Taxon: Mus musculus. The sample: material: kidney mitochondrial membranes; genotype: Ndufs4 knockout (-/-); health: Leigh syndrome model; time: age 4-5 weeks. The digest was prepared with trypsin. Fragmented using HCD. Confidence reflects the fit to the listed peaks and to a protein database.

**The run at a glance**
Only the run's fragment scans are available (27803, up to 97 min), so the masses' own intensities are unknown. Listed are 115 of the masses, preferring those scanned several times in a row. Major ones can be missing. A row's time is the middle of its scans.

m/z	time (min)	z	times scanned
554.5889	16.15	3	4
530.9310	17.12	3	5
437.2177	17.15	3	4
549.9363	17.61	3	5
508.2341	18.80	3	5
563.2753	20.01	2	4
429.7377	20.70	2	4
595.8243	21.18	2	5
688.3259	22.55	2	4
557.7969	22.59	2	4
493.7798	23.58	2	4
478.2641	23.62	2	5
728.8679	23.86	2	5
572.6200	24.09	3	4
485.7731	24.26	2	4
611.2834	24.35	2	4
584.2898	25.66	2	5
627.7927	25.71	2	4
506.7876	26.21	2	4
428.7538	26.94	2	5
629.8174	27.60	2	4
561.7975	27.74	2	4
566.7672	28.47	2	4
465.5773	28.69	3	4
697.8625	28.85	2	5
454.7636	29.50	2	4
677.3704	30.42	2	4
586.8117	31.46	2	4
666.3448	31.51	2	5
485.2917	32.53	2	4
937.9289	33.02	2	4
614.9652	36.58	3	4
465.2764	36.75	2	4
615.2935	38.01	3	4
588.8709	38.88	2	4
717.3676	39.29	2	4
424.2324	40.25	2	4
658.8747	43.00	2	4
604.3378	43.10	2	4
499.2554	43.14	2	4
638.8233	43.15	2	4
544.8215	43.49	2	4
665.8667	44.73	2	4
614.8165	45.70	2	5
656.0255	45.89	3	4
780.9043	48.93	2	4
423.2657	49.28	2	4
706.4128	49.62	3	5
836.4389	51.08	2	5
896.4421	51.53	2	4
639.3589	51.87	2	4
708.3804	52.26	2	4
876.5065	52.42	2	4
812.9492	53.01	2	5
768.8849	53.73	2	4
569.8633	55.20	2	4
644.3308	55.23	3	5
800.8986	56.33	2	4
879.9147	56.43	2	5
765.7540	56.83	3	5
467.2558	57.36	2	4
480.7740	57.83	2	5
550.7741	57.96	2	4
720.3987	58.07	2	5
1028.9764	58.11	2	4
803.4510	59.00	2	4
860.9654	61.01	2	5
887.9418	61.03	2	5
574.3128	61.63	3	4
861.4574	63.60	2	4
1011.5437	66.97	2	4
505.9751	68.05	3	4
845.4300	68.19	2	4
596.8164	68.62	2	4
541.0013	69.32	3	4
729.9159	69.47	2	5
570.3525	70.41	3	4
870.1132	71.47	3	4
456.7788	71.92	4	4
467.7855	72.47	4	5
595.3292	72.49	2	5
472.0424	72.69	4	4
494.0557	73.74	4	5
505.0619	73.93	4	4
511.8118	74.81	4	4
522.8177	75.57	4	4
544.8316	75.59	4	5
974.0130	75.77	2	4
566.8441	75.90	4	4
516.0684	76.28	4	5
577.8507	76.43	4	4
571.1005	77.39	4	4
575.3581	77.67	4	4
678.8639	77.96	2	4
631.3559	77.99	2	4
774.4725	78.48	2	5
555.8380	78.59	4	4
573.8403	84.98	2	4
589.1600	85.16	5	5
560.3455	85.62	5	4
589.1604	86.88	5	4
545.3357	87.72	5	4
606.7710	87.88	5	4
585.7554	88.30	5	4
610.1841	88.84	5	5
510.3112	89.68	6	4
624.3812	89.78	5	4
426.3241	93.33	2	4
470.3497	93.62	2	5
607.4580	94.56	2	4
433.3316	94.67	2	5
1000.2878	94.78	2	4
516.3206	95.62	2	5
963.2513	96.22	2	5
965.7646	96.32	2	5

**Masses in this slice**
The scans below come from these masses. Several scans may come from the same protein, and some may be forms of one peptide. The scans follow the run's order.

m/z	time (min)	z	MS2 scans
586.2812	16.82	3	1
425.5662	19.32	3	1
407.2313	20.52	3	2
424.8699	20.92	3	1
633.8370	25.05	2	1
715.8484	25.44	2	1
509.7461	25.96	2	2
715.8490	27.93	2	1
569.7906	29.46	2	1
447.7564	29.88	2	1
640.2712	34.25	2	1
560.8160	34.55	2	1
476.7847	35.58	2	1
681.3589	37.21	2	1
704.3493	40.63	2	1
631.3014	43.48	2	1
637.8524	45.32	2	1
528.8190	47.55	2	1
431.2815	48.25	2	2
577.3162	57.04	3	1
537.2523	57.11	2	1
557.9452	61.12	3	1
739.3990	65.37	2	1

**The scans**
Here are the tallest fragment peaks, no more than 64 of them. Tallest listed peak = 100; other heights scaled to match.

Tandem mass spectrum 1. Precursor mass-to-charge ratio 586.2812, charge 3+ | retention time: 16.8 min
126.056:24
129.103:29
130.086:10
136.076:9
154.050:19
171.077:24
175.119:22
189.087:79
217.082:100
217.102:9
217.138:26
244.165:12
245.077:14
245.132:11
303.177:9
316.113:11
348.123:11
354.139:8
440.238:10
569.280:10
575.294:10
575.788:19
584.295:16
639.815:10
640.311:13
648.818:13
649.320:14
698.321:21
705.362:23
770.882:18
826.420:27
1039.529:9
Interpreted peaks:
- 175.12: y1+
- 189.09: a2+
- 217.08: b2+
- 217.14: internal ML-CO
- 245.13: internal ML
- 303.18: y2+
- 348.12: b3+
- 440.24: y3+
- 569.28: y4+
- 575.29: y9-H2O++
- 575.79: y9-NH3++
- 584.30: y9++
- 639.82: y10-H2O++
- 640.31: y10-NH3++
- 648.82: y10++
- 649.32: y10++ 13C
- 698.32: y5+
- 705.36: y11++
- 770.88: y12++
- 826.42: y6+
- 1039.53: y8+
Rank 1: SEMLEQNVKEEHQR [0.99]
Source protein: NADH:ubiquinone oxidoreductase core subunit V3 (Ndufv3, Q3U422)

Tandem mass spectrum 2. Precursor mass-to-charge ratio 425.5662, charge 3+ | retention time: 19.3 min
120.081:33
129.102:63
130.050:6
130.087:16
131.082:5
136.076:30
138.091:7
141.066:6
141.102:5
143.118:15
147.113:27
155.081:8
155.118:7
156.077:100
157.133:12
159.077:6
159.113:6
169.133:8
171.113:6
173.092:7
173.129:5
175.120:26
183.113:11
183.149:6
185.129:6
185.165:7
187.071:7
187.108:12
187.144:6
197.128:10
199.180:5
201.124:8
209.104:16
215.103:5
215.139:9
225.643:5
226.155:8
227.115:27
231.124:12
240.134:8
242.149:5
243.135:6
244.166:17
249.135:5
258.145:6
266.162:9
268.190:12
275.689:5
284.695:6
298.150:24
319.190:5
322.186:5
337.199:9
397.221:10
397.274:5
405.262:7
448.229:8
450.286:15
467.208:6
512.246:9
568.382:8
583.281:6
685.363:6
Interpreted peaks:
- 156.08: y1+
- 209.10: y2-H2O+
- 225.64: b4++
- 227.12: y2+
- 242.15: internal VAA
- 249.14: b2-NH3+
- 266.16: b2+
- 298.15: y3+
- 319.19: b3-H2O+
- 322.19: internal HAL
- 337.20: b3+
- 397.22: y4+
- 450.29: b4+
- 512.25: y5+
- 583.28: y6+
Rank 1: KHALLEADVAAH [0.99]
Source protein: Spectrin alpha chain, non-erythrocytic 1 (Sptan1, P16546)

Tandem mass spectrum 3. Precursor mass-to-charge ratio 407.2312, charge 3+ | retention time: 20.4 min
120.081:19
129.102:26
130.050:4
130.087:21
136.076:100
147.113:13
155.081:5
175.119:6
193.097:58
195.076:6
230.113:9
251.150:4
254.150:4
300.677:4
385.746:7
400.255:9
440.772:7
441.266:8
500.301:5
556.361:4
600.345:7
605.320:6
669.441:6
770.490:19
Interpreted peaks:
- 129.10: y1-H2O+
- 130.09: y1-NH3+
- 136.08: Imm-Y
- 147.11: y1+
- 155.08: internal PG
- 193.10: a2+
- 230.11: internal TQ
- 254.15: internal PGV
- 385.75: y7++
- 400.26: y4+
- 440.77: y8-H2O++
- 441.27: y8-NH3++
- 500.30: y9++
- 556.36: y5+
- 669.44: y6+
- 770.49: y7+
Rank 1: GYTQTLRPGVK [0.99]
Source protein: Non-selective voltage-gated ion channel VDAC2 (Vdac2, Q60930) (or a close relative)

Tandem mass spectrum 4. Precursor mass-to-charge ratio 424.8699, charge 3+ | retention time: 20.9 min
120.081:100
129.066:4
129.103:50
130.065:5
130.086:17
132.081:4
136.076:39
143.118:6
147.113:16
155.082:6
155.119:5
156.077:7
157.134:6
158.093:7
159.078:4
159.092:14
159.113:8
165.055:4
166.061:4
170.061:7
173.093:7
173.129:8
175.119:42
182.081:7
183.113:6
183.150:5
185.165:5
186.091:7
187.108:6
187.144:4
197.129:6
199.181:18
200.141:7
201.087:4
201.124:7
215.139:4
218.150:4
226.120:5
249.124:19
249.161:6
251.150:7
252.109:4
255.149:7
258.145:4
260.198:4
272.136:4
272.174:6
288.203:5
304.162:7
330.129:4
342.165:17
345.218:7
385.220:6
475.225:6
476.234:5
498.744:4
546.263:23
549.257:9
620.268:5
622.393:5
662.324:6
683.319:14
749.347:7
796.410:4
Interpreted peaks:
- 120.08: Imm-F
- 158.09: y1-NH3+
- 175.12: y1+
- 249.12: a2+
- 272.14: y2-H2O+
- 330.13: internal EAE
- 342.17: y6++
- 475.23: y4+
- 498.74: y9++
- 546.26: y5+
- 683.32: y6+
- 796.41: y7+
Rank 1: FEAELHANADR [0.99]
Source protein: Spectrin alpha chain, non-erythrocytic 1 (Sptan1, P16546)

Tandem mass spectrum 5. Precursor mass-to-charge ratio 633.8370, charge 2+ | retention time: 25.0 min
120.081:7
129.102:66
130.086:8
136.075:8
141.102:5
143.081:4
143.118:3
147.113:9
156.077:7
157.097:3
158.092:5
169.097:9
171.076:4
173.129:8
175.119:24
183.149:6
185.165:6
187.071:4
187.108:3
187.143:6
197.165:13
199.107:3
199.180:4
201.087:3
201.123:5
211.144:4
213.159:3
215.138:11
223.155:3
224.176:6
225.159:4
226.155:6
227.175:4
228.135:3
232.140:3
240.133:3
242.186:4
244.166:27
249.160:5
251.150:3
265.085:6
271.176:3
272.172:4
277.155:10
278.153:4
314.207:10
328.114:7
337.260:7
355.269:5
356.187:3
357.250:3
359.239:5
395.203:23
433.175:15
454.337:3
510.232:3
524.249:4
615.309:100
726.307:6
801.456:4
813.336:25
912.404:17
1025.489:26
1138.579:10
Interpreted peaks:
- 136.08: Imm-Y
- 158.09: y1-NH3+
- 175.12: y1+
- 224.18: b2-H2O+
- 225.16: b2-NH3+
- 232.14: y2+
- 242.19: b2+
- 337.26: b3-H2O+
- 355.27: b3+
- 395.20: y3+
- 454.34: b4+
- 510.23: y4+
- 726.31: y6+
- 813.34: y7+
- 912.40: y8+
- 1025.49: y9+
- 1138.58: y10+
Rank 1: KLLVSSEDYGR [0.99]
Source protein: Spectrin alpha chain, non-erythrocytic 1 (Sptan1, P16546)

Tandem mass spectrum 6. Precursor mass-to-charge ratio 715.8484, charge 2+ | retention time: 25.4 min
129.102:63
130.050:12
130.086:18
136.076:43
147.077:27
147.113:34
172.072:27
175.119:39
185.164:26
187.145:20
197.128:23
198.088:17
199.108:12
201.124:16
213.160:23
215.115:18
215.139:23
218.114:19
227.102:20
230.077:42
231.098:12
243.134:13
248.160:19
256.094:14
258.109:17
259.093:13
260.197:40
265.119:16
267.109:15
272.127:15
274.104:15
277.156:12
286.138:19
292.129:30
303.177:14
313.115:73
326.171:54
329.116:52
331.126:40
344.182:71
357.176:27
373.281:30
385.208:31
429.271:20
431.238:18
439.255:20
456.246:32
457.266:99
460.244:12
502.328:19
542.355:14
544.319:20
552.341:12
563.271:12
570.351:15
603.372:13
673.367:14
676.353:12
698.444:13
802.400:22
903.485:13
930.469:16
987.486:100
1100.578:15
Interpreted peaks:
- 175.12: y1+
- 230.08: b2+
- 303.18: y2+
- 313.12: b3-H2O+
- 331.13: b3+
- 431.24: y3+
- 544.32: y4+
- 673.37: y5+
- 802.40: y6+
- 930.47: y7+
- 987.49: y8+
- 1100.58: y9+
Rank 1: DNTIGQEEIQQR [0.99]
Source protein: Spectrin alpha chain, non-erythrocytic 1 (Sptan1, P16546)

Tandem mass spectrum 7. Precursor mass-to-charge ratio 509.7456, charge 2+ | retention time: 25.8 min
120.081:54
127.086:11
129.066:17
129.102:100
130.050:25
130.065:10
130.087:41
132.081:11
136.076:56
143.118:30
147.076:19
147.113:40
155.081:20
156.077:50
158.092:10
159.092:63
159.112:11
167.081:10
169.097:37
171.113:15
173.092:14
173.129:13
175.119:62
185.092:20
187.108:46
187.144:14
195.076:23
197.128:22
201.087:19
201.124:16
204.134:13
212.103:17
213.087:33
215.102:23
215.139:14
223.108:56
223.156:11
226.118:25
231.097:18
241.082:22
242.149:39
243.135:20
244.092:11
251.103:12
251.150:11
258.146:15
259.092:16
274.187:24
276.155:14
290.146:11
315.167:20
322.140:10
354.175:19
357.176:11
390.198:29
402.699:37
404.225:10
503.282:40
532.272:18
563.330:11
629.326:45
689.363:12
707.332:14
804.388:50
Interpreted peaks:
- 129.10: y1-H2O+
- 130.09: y1-NH3+
- 147.11: y1+
- 159.09: Imm-W
- 231.10: a2+
- 241.08: b2-H2O+
- 258.15: y2-H2O+
- 259.09: b2+
- 276.16: y2+
- 390.20: y3+
- 503.28: y4+
- 689.36: y5+
Rank 1: EEAWINEK [0.99]
Source protein: Spectrin alpha chain, non-erythrocytic 1 (Sptan1, P16546)

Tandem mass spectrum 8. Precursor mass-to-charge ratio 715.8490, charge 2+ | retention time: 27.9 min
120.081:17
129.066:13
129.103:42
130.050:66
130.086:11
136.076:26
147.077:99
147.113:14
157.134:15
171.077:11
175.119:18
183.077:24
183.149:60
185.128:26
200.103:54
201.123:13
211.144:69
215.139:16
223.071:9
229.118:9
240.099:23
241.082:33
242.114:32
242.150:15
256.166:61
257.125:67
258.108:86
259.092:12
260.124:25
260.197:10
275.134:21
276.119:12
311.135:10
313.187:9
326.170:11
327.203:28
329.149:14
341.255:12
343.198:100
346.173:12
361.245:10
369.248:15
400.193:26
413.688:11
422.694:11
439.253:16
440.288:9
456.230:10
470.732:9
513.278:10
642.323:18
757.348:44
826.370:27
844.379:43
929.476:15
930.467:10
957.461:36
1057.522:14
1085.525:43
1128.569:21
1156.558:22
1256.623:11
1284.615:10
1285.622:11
Interpreted peaks:
- 129.07: y1-H2O+
- 130.05: y1-NH3+
- 147.08: y1+
- 257.13: y2-H2O+
- 258.11: y2-NH3+
- 275.13: y2+
- 313.19: internal LQA
- 329.15: y3-NH3+
- 346.17: y3+
- 400.19: b3+
- 413.69: b7-H2O++
- 422.69: b7++
- 513.28: b4+
- 642.32: b5+
- 757.35: b6+
- 826.37: b7-H2O+
- 844.38: b7+
- 957.46: b8+
- 1057.52: a9+
- 1085.53: b9+
- 1128.57: a10+
- 1156.56: b10+
- 1256.62: a11+
- 1284.62: b11+
- 1285.62: b11+ 13C
Rank 1: RQDLEDSLQAQQ [0.99]
Source protein: Spectrin alpha chain, non-erythrocytic 1 (Sptan1, P16546)

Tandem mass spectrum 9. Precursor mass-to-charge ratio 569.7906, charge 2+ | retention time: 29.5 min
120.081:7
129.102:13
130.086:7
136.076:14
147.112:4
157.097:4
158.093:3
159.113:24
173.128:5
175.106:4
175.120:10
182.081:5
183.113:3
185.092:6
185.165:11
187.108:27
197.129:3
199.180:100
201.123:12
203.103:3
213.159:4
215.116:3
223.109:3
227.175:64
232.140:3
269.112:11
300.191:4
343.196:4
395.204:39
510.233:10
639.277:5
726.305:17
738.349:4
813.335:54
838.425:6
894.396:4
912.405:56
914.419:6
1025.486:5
Relative to scan 5, this peptide measures about 128.09 Da lighter. The peaks in common include that scan's y1+, y2+, y3+, y4+, y6+, y7+, y8+ and y9+. Shifted by that mass: that scan's b3+ to 227.18 (b2+ here).
Interpreted peaks:
- 136.08: Imm-Y
- 158.09: y1-NH3+
- 159.11: internal VS-CO
- 175.12: y1+
- 185.17: internal LV-CO
- 187.11: internal VS
- 199.18: a2+
- 213.16: internal LV
- 215.12: y2-NH3+
- 227.18: b2+
- 232.14: y2+
- 300.19: internal LVS
- 395.20: y3+
- 510.23: y4+
- 639.28: y5+
- 726.31: y6+
- 813.34: y7+
- 894.40: y8-H2O+
- 912.41: y8+
- 1025.49: y9+
Rank 1: LLVSSEDYGR [0.99]
Source protein: Spectrin alpha chain, non-erythrocytic 1 (Sptan1, P16546)

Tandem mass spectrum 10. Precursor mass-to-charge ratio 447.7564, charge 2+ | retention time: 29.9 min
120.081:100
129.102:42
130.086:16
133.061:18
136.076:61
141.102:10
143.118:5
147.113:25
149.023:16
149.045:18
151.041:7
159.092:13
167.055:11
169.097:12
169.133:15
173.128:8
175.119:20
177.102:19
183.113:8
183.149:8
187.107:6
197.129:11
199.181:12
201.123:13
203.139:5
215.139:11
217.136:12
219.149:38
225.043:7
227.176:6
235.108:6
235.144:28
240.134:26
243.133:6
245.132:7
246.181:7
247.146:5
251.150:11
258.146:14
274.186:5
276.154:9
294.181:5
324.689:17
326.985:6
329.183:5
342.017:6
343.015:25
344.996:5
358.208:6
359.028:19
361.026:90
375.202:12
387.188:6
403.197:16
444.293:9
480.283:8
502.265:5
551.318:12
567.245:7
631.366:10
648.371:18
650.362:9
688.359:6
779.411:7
Interpreted peaks:
- 120.08: Imm-F
- 129.10: y1-H2O+
- 130.09: y1-NH3+
- 136.08: Imm-Y
- 147.11: y1+
- 219.15: a2+
- 240.13: internal PAA
- 246.18: y2+
- 247.15: b2+
- 324.69: y6++
- 403.20: internal PAAY
- 480.28: y4+
- 502.27: internal PAAYV
- 551.32: y5+
- 648.37: y6+
Rank 1: FVPAAYVK [0.75]
Source protein: Spectrin alpha chain, non-erythrocytic 1 (Sptan1, P16546), if the peptide is right

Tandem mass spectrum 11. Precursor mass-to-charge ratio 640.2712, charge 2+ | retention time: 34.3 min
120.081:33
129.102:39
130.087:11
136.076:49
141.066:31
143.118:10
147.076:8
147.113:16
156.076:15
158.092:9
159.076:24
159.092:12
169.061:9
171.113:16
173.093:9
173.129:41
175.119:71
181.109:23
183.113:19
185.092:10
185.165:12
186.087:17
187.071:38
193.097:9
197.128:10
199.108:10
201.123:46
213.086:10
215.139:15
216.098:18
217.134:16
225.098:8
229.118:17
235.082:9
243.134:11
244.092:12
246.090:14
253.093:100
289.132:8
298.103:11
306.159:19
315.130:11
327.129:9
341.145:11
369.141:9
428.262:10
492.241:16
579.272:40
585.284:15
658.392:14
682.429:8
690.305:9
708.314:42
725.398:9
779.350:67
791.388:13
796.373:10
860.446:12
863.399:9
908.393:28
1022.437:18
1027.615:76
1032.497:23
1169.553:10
Interpreted peaks:
- 158.09: y1-NH3+
- 159.08: a2+
- 159.09: Imm-W
- 169.06: b2-H2O+
- 175.12: y1+
- 187.07: b2+
- 289.13: y2-NH3+
- 306.16: y2+
- 315.13: internal ANE
- 492.24: y3+
- 579.27: y4+
- 690.31: y5-H2O+
- 708.31: y5+
- 779.35: y6+
- 908.39: y7+
- 1022.44: y8+
Rank 1: ADANEAESWMR [0.99]
Source protein: Spectrin alpha chain, non-erythrocytic 1 (Sptan1, P16546)

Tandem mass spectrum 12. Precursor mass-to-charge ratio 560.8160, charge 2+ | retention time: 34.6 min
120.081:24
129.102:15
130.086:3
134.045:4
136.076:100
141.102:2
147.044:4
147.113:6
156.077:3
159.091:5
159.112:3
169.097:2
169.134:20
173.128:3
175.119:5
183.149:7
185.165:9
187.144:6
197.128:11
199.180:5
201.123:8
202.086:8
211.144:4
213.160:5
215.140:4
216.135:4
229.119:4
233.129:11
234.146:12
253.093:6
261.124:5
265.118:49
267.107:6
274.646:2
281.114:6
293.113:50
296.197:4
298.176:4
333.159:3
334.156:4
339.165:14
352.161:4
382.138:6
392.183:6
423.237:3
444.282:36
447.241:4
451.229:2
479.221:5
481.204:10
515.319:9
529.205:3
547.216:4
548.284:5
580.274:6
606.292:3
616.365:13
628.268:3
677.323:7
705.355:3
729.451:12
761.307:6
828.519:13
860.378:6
Interpreted peaks:
- 129.10: y1-H2O+
- 130.09: y1-NH3+
- 136.08: Imm-Y
- 141.10: internal AP-CO
- 147.11: y1+
- 169.10: internal AP
- 173.13: internal IS-CO
- 183.15: internal PI-CO
- 185.17: internal VL-CO
- 187.14: internal LT-CO
- 197.13: internal LT-H2O
- 201.12: internal IS
- 211.14: internal PI
- 213.16: internal VL
- 215.14: internal LT
- 216.14: y2-H2O+
- 229.12: internal EV
- 234.15: y2+
- 265.12: a2+
- 293.11: b2+
- 298.18: internal PIS
- 392.18: b3+
- 444.28: y4+
- 515.32: y5+
- 616.37: y6+
- 729.45: y7+
- 828.52: y8+
Rank 1: YEVLTAPISK [0.99]
Source protein: Pyridine nucleotide-disulfide oxidoreductase domain-containing protein 2 (Pyroxd2, Q3U4I7)

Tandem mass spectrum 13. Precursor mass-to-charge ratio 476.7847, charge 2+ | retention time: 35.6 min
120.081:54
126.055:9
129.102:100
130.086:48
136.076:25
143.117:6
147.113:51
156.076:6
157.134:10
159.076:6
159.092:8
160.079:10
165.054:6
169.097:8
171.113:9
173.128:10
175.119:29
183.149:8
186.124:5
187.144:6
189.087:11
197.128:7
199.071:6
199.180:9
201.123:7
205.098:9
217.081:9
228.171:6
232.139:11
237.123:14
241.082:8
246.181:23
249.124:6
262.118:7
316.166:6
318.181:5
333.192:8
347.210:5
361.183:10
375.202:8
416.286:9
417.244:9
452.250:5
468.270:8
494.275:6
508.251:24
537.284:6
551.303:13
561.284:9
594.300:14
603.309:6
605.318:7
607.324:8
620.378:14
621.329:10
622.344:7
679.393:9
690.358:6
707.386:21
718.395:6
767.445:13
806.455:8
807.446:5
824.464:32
Interpreted peaks:
- 120.08: Imm-F
- 129.10: y1-H2O+
- 130.09: y1-NH3+
- 143.12: internal GL-CO
- 147.11: y1+
- 169.10: b2-NH3+
- 171.11: internal GL
- 186.12: b2+
- 205.10: internal GF
- 228.17: y2-H2O+
- 246.18: y2+
- 262.12: internal GFG
- 316.17: b3-NH3+
- 318.18: internal FGL
- 333.19: b3+
- 375.20: internal GFGL
- 416.29: y4+
- 468.27: prec-NH3++
- 537.28: b5+
- 594.30: b6+
- 620.38: y6+
- 679.39: a7+
- 690.36: b7-NH3+
- 707.39: b7+
- 767.45: y7+
- 806.46: b8+
- 807.45: y8-NH3+
- 824.46: y8+
Rank 1: KGFGFGLVK [0.99]
Source protein: Non-selective voltage-gated ion channel VDAC2 (Vdac2, Q60930)

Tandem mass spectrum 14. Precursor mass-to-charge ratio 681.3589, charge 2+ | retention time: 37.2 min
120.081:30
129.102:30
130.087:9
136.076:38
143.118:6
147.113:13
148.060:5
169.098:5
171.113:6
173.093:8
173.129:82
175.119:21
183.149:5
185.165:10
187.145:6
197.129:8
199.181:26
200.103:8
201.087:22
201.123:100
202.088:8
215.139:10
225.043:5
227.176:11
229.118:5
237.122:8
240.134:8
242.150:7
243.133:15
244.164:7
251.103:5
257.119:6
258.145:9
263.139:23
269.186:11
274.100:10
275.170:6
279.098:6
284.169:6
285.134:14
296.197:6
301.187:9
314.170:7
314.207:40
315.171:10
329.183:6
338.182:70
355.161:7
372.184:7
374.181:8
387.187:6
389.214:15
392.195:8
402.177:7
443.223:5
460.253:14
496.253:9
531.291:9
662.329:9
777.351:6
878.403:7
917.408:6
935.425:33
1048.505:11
Interpreted peaks:
- 129.10: y1-H2O+
- 130.09: y1-NH3+
- 143.12: internal LG-CO
- 147.11: y1+
- 171.11: internal LG
- 173.13: a2+
- 199.18: internal LL-CO
- 201.12: b2+
- 227.18: internal LL
- 258.15: y2-NH3+
- 275.17: y2+
- 296.20: b3-H2O+
- 314.21: b3+
- 372.18: y3-NH3+
- 387.19: internal LGTD
- 389.21: y3+
- 443.22: y4-NH3+
- 460.25: y4+
- 531.29: y5+
- 662.33: y6+
- 777.35: y7+
- 878.40: y8+
- 917.41: y9-H2O+
- 935.43: y9+
- 1048.51: y10+
Rank 1: SLLLGTDMAANQK [0.99]
Source protein: Pyridine nucleotide-disulfide oxidoreductase domain-containing protein 2 (Pyroxd2, Q3U4I7)

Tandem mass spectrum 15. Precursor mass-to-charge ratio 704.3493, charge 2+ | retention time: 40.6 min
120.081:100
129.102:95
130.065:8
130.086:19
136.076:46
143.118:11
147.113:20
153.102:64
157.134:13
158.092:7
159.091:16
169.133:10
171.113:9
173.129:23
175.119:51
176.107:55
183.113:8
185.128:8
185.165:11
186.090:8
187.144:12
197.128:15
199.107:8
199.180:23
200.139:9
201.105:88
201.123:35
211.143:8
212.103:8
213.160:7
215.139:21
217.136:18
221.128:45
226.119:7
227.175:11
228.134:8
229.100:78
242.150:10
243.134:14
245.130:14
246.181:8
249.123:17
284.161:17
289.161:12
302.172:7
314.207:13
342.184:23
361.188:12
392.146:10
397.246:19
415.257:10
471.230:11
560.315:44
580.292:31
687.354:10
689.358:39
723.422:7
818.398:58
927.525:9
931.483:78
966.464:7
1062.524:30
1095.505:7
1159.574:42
Interpreted peaks:
- 120.08: Imm-F
- 158.09: y1-NH3+
- 175.12: y1+
- 221.13: a2+
- 249.12: b2+
- 289.16: y2+
- 342.18: internal PML
- 471.23: internal PMLE
- 560.32: y5+
- 580.29: y10++
- 689.36: y6+
- 818.40: y7+
- 931.48: y8+
- 1062.52: y9+
- 1159.57: y10+
Rank 1: FTPMLEEGTLNR [0.99]
Source protein: Pyridine nucleotide-disulfide oxidoreductase domain-containing protein 2 (Pyroxd2, Q3U4I7)

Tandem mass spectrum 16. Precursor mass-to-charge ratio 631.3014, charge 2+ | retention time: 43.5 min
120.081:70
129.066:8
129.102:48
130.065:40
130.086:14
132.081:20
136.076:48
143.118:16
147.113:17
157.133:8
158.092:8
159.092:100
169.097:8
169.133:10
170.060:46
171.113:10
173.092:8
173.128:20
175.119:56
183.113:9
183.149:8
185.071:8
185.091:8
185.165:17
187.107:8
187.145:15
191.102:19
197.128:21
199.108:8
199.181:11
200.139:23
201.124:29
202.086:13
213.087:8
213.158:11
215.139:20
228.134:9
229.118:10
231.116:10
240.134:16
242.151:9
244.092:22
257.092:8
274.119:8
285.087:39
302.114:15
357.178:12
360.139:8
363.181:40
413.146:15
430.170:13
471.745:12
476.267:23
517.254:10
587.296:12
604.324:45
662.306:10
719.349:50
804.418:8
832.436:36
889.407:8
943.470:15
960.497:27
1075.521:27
Interpreted peaks:
- 158.09: y1-NH3+
- 159.09: Imm-W
- 175.12: y1+
- 274.12: a2+
- 302.11: b2+
- 357.18: internal DQL
- 363.18: y3+
- 413.15: b3-NH3+
- 430.17: b3+
- 471.75: y8-H2O++
- 476.27: y4+
- 587.30: y5-NH3+
- 604.32: y5+
- 719.35: y6+
- 832.44: y7+
- 943.47: y8-NH3+
- 960.50: y8+
- 1075.52: y9+
Rank 1: WDQLDQLGMR [0.99]
Source protein: Spectrin alpha chain, non-erythrocytic 1 (Sptan1, P16546)

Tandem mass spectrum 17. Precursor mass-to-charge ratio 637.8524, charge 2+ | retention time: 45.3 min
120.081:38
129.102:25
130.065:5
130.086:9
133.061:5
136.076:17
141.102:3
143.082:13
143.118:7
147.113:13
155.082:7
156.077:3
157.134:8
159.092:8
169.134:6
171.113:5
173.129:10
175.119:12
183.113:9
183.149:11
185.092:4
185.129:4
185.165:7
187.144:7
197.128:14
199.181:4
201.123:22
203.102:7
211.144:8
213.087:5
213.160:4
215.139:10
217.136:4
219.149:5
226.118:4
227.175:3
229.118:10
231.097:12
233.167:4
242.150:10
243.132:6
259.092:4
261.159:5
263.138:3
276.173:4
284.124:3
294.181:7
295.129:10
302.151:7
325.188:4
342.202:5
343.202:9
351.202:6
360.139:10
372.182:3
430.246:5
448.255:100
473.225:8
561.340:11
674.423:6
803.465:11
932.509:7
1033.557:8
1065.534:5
Interpreted peaks:
- 120.08: Imm-F
- 129.10: y1-H2O+
- 130.09: y1-NH3+
- 143.08: b2+
- 143.12: internal AV-CO
- 147.11: y1+
- 155.08: internal PG
- 171.11: internal AV
- 173.13: internal VT-CO
- 183.11: internal VT-H2O
- 183.15: internal IP-CO
- 199.18: internal II-CO
- 201.12: internal VT
- 203.10: internal TE-CO
- 211.14: internal IP
- 213.09: internal TE-H2O
- 215.14: internal EI-CO
- 227.18: internal II
- 231.10: internal TE
- 242.15: b3+
- 243.13: internal EI
- 259.09: internal EE
- 276.17: y2-H2O+
- 294.18: y2+
- 302.15: internal PGF
- 325.19: b4-H2O+
- 343.20: b4+
- 351.20: y3+
- 360.14: internal TEE
- 430.25: y4-H2O+
- 448.26: y4+
- 473.23: internal TEEI
- 561.34: y5+
- 674.42: y6+
- 803.47: y7+
- 932.51: y8+
- 1033.56: y9+
Rank 1: AAVTEEIIPGFK [0.99]
Source protein: Pyridine nucleotide-disulfide oxidoreductase domain-containing protein 2 (Pyroxd2, Q3U4I7)

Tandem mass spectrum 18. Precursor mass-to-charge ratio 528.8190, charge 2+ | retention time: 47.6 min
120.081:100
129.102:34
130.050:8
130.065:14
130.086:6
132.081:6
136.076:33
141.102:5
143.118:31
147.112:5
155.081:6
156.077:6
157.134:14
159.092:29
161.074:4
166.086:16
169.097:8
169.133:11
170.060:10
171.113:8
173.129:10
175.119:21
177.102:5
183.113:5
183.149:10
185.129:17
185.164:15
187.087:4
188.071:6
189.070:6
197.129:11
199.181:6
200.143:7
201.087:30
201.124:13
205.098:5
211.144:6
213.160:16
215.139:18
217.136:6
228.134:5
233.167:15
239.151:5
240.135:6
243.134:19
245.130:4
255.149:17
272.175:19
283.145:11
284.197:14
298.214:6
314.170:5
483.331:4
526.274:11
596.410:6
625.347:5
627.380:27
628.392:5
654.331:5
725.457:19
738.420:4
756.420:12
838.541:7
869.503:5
Interpreted peaks:
- 201.09: y2-H2O+
- 233.17: b5-H2O++
- 314.17: y3-H2O+
- 483.33: b5+
- 596.41: b6+
- 725.46: b7+
- 838.54: b8+
Rank 1: KLGLALELEA [0.75]
Source protein: Non-selective voltage-gated ion channel VDAC2 (Vdac2, Q60930), if the peptide is right

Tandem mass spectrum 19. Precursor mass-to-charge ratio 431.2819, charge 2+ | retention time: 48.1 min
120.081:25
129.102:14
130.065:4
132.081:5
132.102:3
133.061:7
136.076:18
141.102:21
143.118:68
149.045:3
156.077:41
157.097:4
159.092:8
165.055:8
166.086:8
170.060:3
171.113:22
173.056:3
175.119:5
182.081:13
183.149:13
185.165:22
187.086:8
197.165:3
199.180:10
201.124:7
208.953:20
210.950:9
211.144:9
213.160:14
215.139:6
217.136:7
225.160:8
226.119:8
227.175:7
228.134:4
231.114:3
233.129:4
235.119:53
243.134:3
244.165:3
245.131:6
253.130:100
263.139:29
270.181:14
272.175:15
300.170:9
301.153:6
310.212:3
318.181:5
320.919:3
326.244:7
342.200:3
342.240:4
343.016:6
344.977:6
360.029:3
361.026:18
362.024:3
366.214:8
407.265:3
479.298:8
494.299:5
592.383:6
Interpreted peaks:
- 132.10: y1+
- 143.12: a2+
- 171.11: b2+
- 227.18: y2-H2O+
- 270.18: b3+
- 342.24: y3+
- 479.30: y4+
- 592.38: y5+
Rank 1: AVVLHPLL [0.98]
Source protein: Pleiotropic regulator 1 (Plrg1, Q922V4)

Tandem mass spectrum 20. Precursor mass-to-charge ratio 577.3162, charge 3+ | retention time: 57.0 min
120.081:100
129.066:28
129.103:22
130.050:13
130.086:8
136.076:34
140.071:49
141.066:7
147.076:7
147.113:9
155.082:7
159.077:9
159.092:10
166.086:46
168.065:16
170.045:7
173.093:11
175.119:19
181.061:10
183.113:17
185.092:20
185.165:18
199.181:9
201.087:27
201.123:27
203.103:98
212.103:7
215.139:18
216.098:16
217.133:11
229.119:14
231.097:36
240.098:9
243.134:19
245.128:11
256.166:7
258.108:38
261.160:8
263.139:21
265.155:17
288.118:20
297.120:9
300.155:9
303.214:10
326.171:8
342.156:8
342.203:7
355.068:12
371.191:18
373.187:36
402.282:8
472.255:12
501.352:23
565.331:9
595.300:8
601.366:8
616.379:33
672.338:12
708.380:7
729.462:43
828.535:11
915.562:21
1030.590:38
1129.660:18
Interpreted peaks:
- 129.10: y1-H2O+
- 130.09: y1-NH3+
- 147.11: y1+
- 203.10: a2+
- 231.10: b2+
- 240.10: internal EGA-H2O
- 258.11: internal EGA
- 288.12: b3+
- 303.21: y2+
- 342.20: internal ELV
- 371.19: internal GAEL
- 402.28: y3+
- 501.35: y4+
- 565.33: y10++
- 616.38: y5+
- 729.46: y6+
- 828.54: y7+
- 915.56: y8+
- 1030.59: y9+
- 1129.66: y10+
Rank 1: TEGAELVDSVLDVVRK [0.99]
Source protein: Tubulin beta-4B chain (Tubb4b, P68372) (or a close relative)

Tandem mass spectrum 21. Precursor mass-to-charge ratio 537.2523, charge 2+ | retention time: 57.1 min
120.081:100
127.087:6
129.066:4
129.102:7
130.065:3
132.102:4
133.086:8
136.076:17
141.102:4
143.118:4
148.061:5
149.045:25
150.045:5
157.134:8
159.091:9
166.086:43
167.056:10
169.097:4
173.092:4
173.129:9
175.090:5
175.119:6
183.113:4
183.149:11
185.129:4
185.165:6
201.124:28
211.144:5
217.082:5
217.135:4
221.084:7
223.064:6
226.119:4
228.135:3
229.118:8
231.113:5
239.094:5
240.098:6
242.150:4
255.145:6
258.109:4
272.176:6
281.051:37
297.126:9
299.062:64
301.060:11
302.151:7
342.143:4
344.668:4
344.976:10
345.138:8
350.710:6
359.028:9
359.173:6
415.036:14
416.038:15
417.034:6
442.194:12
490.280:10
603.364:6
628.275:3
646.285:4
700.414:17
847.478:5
Interpreted peaks: none
Rank 1: no peptide assigned

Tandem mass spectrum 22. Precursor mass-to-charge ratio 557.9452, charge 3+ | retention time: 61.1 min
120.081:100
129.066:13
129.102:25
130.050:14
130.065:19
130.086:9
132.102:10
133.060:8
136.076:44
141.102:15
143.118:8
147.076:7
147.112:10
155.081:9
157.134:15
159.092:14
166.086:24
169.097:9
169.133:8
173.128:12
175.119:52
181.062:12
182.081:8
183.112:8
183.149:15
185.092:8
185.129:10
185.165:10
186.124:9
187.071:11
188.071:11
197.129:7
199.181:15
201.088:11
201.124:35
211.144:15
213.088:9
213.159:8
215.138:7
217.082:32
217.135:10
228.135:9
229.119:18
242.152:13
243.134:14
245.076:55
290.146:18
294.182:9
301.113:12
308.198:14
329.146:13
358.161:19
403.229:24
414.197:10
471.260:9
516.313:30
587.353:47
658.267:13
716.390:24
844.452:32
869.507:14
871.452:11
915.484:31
Interpreted peaks:
- 175.12: y1+
- 217.08: a2+
- 228.14: internal VAG
- 245.08: b2+
- 290.15: y2+
- 294.18: y5++
- 301.11: internal AND
- 329.15: internal NDV
- 358.16: b3+
- 403.23: y3+
- 414.20: internal LAND
- 516.31: y4+
- 587.35: y5+
- 658.27: b6+
- 716.39: y6+
- 844.45: y8+
- 915.48: y9+
Rank 1: DELANDVAGAEALLDR [0.99]
Source protein: Spectrin alpha chain, non-erythrocytic 1 (Sptan1, P16546)

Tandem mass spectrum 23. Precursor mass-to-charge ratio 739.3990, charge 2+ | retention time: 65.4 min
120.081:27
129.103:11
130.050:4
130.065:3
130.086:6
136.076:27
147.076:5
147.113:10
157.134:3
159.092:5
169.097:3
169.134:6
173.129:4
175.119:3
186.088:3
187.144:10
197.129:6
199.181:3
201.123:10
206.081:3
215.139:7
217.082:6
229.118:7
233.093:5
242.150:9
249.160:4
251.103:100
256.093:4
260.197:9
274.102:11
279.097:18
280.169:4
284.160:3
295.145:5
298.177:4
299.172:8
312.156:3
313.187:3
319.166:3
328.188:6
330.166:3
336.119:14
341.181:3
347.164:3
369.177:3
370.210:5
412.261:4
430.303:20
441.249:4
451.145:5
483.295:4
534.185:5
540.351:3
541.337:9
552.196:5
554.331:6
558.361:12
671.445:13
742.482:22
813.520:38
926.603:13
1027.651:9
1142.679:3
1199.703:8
Interpreted peaks:
- 129.10: y1-H2O+
- 130.09: y1-NH3+
- 136.08: Imm-Y
- 147.11: y1+
- 186.09: internal QG
- 187.14: internal TL-CO
- 197.13: internal TL-H2O
- 215.14: internal TL
- 217.08: internal DT
- 242.15: internal IQ
- 251.10: a2+
- 256.09: internal GDT-H2O
- 260.20: y2+
- 274.10: internal GDT
- 279.10: b2+
- 299.17: internal IQG
- 312.16: internal DTL-H2O
- 313.19: internal AIQ
- 330.17: internal DTL
- 336.12: b3+
- 370.21: internal AIQG
- 430.30: y4+
- 451.15: b4+
- 534.19: b5-H2O+
- 541.34: y5-NH3+
- 552.20: b5+
- 558.36: y5+
- 671.45: y6+
- 742.48: y7+
- 813.52: y8+
- 926.60: y9+
- 1027.65: y10+
- 1142.68: y11+
- 1199.70: y12+
Rank 1: DYGDTLAAIQGLLK [0.99]
Source protein: Spectrin alpha chain, non-erythrocytic 1 (Sptan1, P16546)

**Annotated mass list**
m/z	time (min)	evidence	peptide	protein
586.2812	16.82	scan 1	SEMLEQNVKEEHQR	Ndufv3
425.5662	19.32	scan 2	KHALLEADVAAH	Sptan1
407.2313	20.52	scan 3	GYTQTLRPGVK	Vdac2 (or a close relative)
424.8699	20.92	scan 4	FEAELHANADR	Sptan1
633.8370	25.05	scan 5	KLLVSSEDYGR	Sptan1
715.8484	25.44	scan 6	DNTIGQEEIQQR	Sptan1
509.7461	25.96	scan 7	EEAWINEK	Sptan1
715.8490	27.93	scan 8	RQDLEDSLQAQQ	Sptan1
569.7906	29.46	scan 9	LLVSSEDYGR	Sptan1
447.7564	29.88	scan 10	FVPAAYVK (uncertain)	Sptan1, if the peptide is right
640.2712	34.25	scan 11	ADANEAESWMR	Sptan1
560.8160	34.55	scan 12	YEVLTAPISK	Pyroxd2
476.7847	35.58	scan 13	KGFGFGLVK	Vdac2
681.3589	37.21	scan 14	SLLLGTDMAANQK	Pyroxd2
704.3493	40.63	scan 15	FTPMLEEGTLNR	Pyroxd2
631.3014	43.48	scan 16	WDQLDQLGMR	Sptan1
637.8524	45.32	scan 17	AAVTEEIIPGFK	Pyroxd2
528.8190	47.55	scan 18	KLGLALELEA (uncertain)	Vdac2, if the peptide is right
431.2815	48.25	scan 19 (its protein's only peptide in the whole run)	AVVLHPLL	Plrg1 (rests on one peptide)
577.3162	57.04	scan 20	TEGAELVDSVLDVVRK	Tubb4b (or a close relative)
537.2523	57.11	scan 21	unlabelled	-
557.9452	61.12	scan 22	DELANDVAGAEALLDR	Sptan1
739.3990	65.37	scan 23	DYGDTLAAIQGLLK	Sptan1

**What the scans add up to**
- Scans 2, 4, 5, 6, 7, 8, 9, 11, 16, 22 and 23: 11 peptides of Spectrin alpha chain, non-erythrocytic 1 (Sptan1, P16546). These scans cover residues 387-402, 719-730, 883-894, 897-907, 1595-1605, 1784-1794, 1833-1844, 1882-1889, 1897-1910 and 2294-2303 of its 2472 residues. Scan 10 may belong here too.
- Scans 3 and 13: 2 peptides of Non-selective voltage-gated ion channel VDAC2 (Vdac2, Q60930). These scans cover residues 32-40 and 258-268 of its 295 residues. 1 of the peptides could also come from a close relative. Scan 18 may belong here too.
- Scans 12, 14, 15 and 17: 4 peptides of Pyridine nucleotide-disulfide oxidoreductase domain-containing protein 2 (Pyroxd2, Q3U4I7). These scans cover residues 72-83, 119-130, 134-146 and 220-229 of its 581 residues.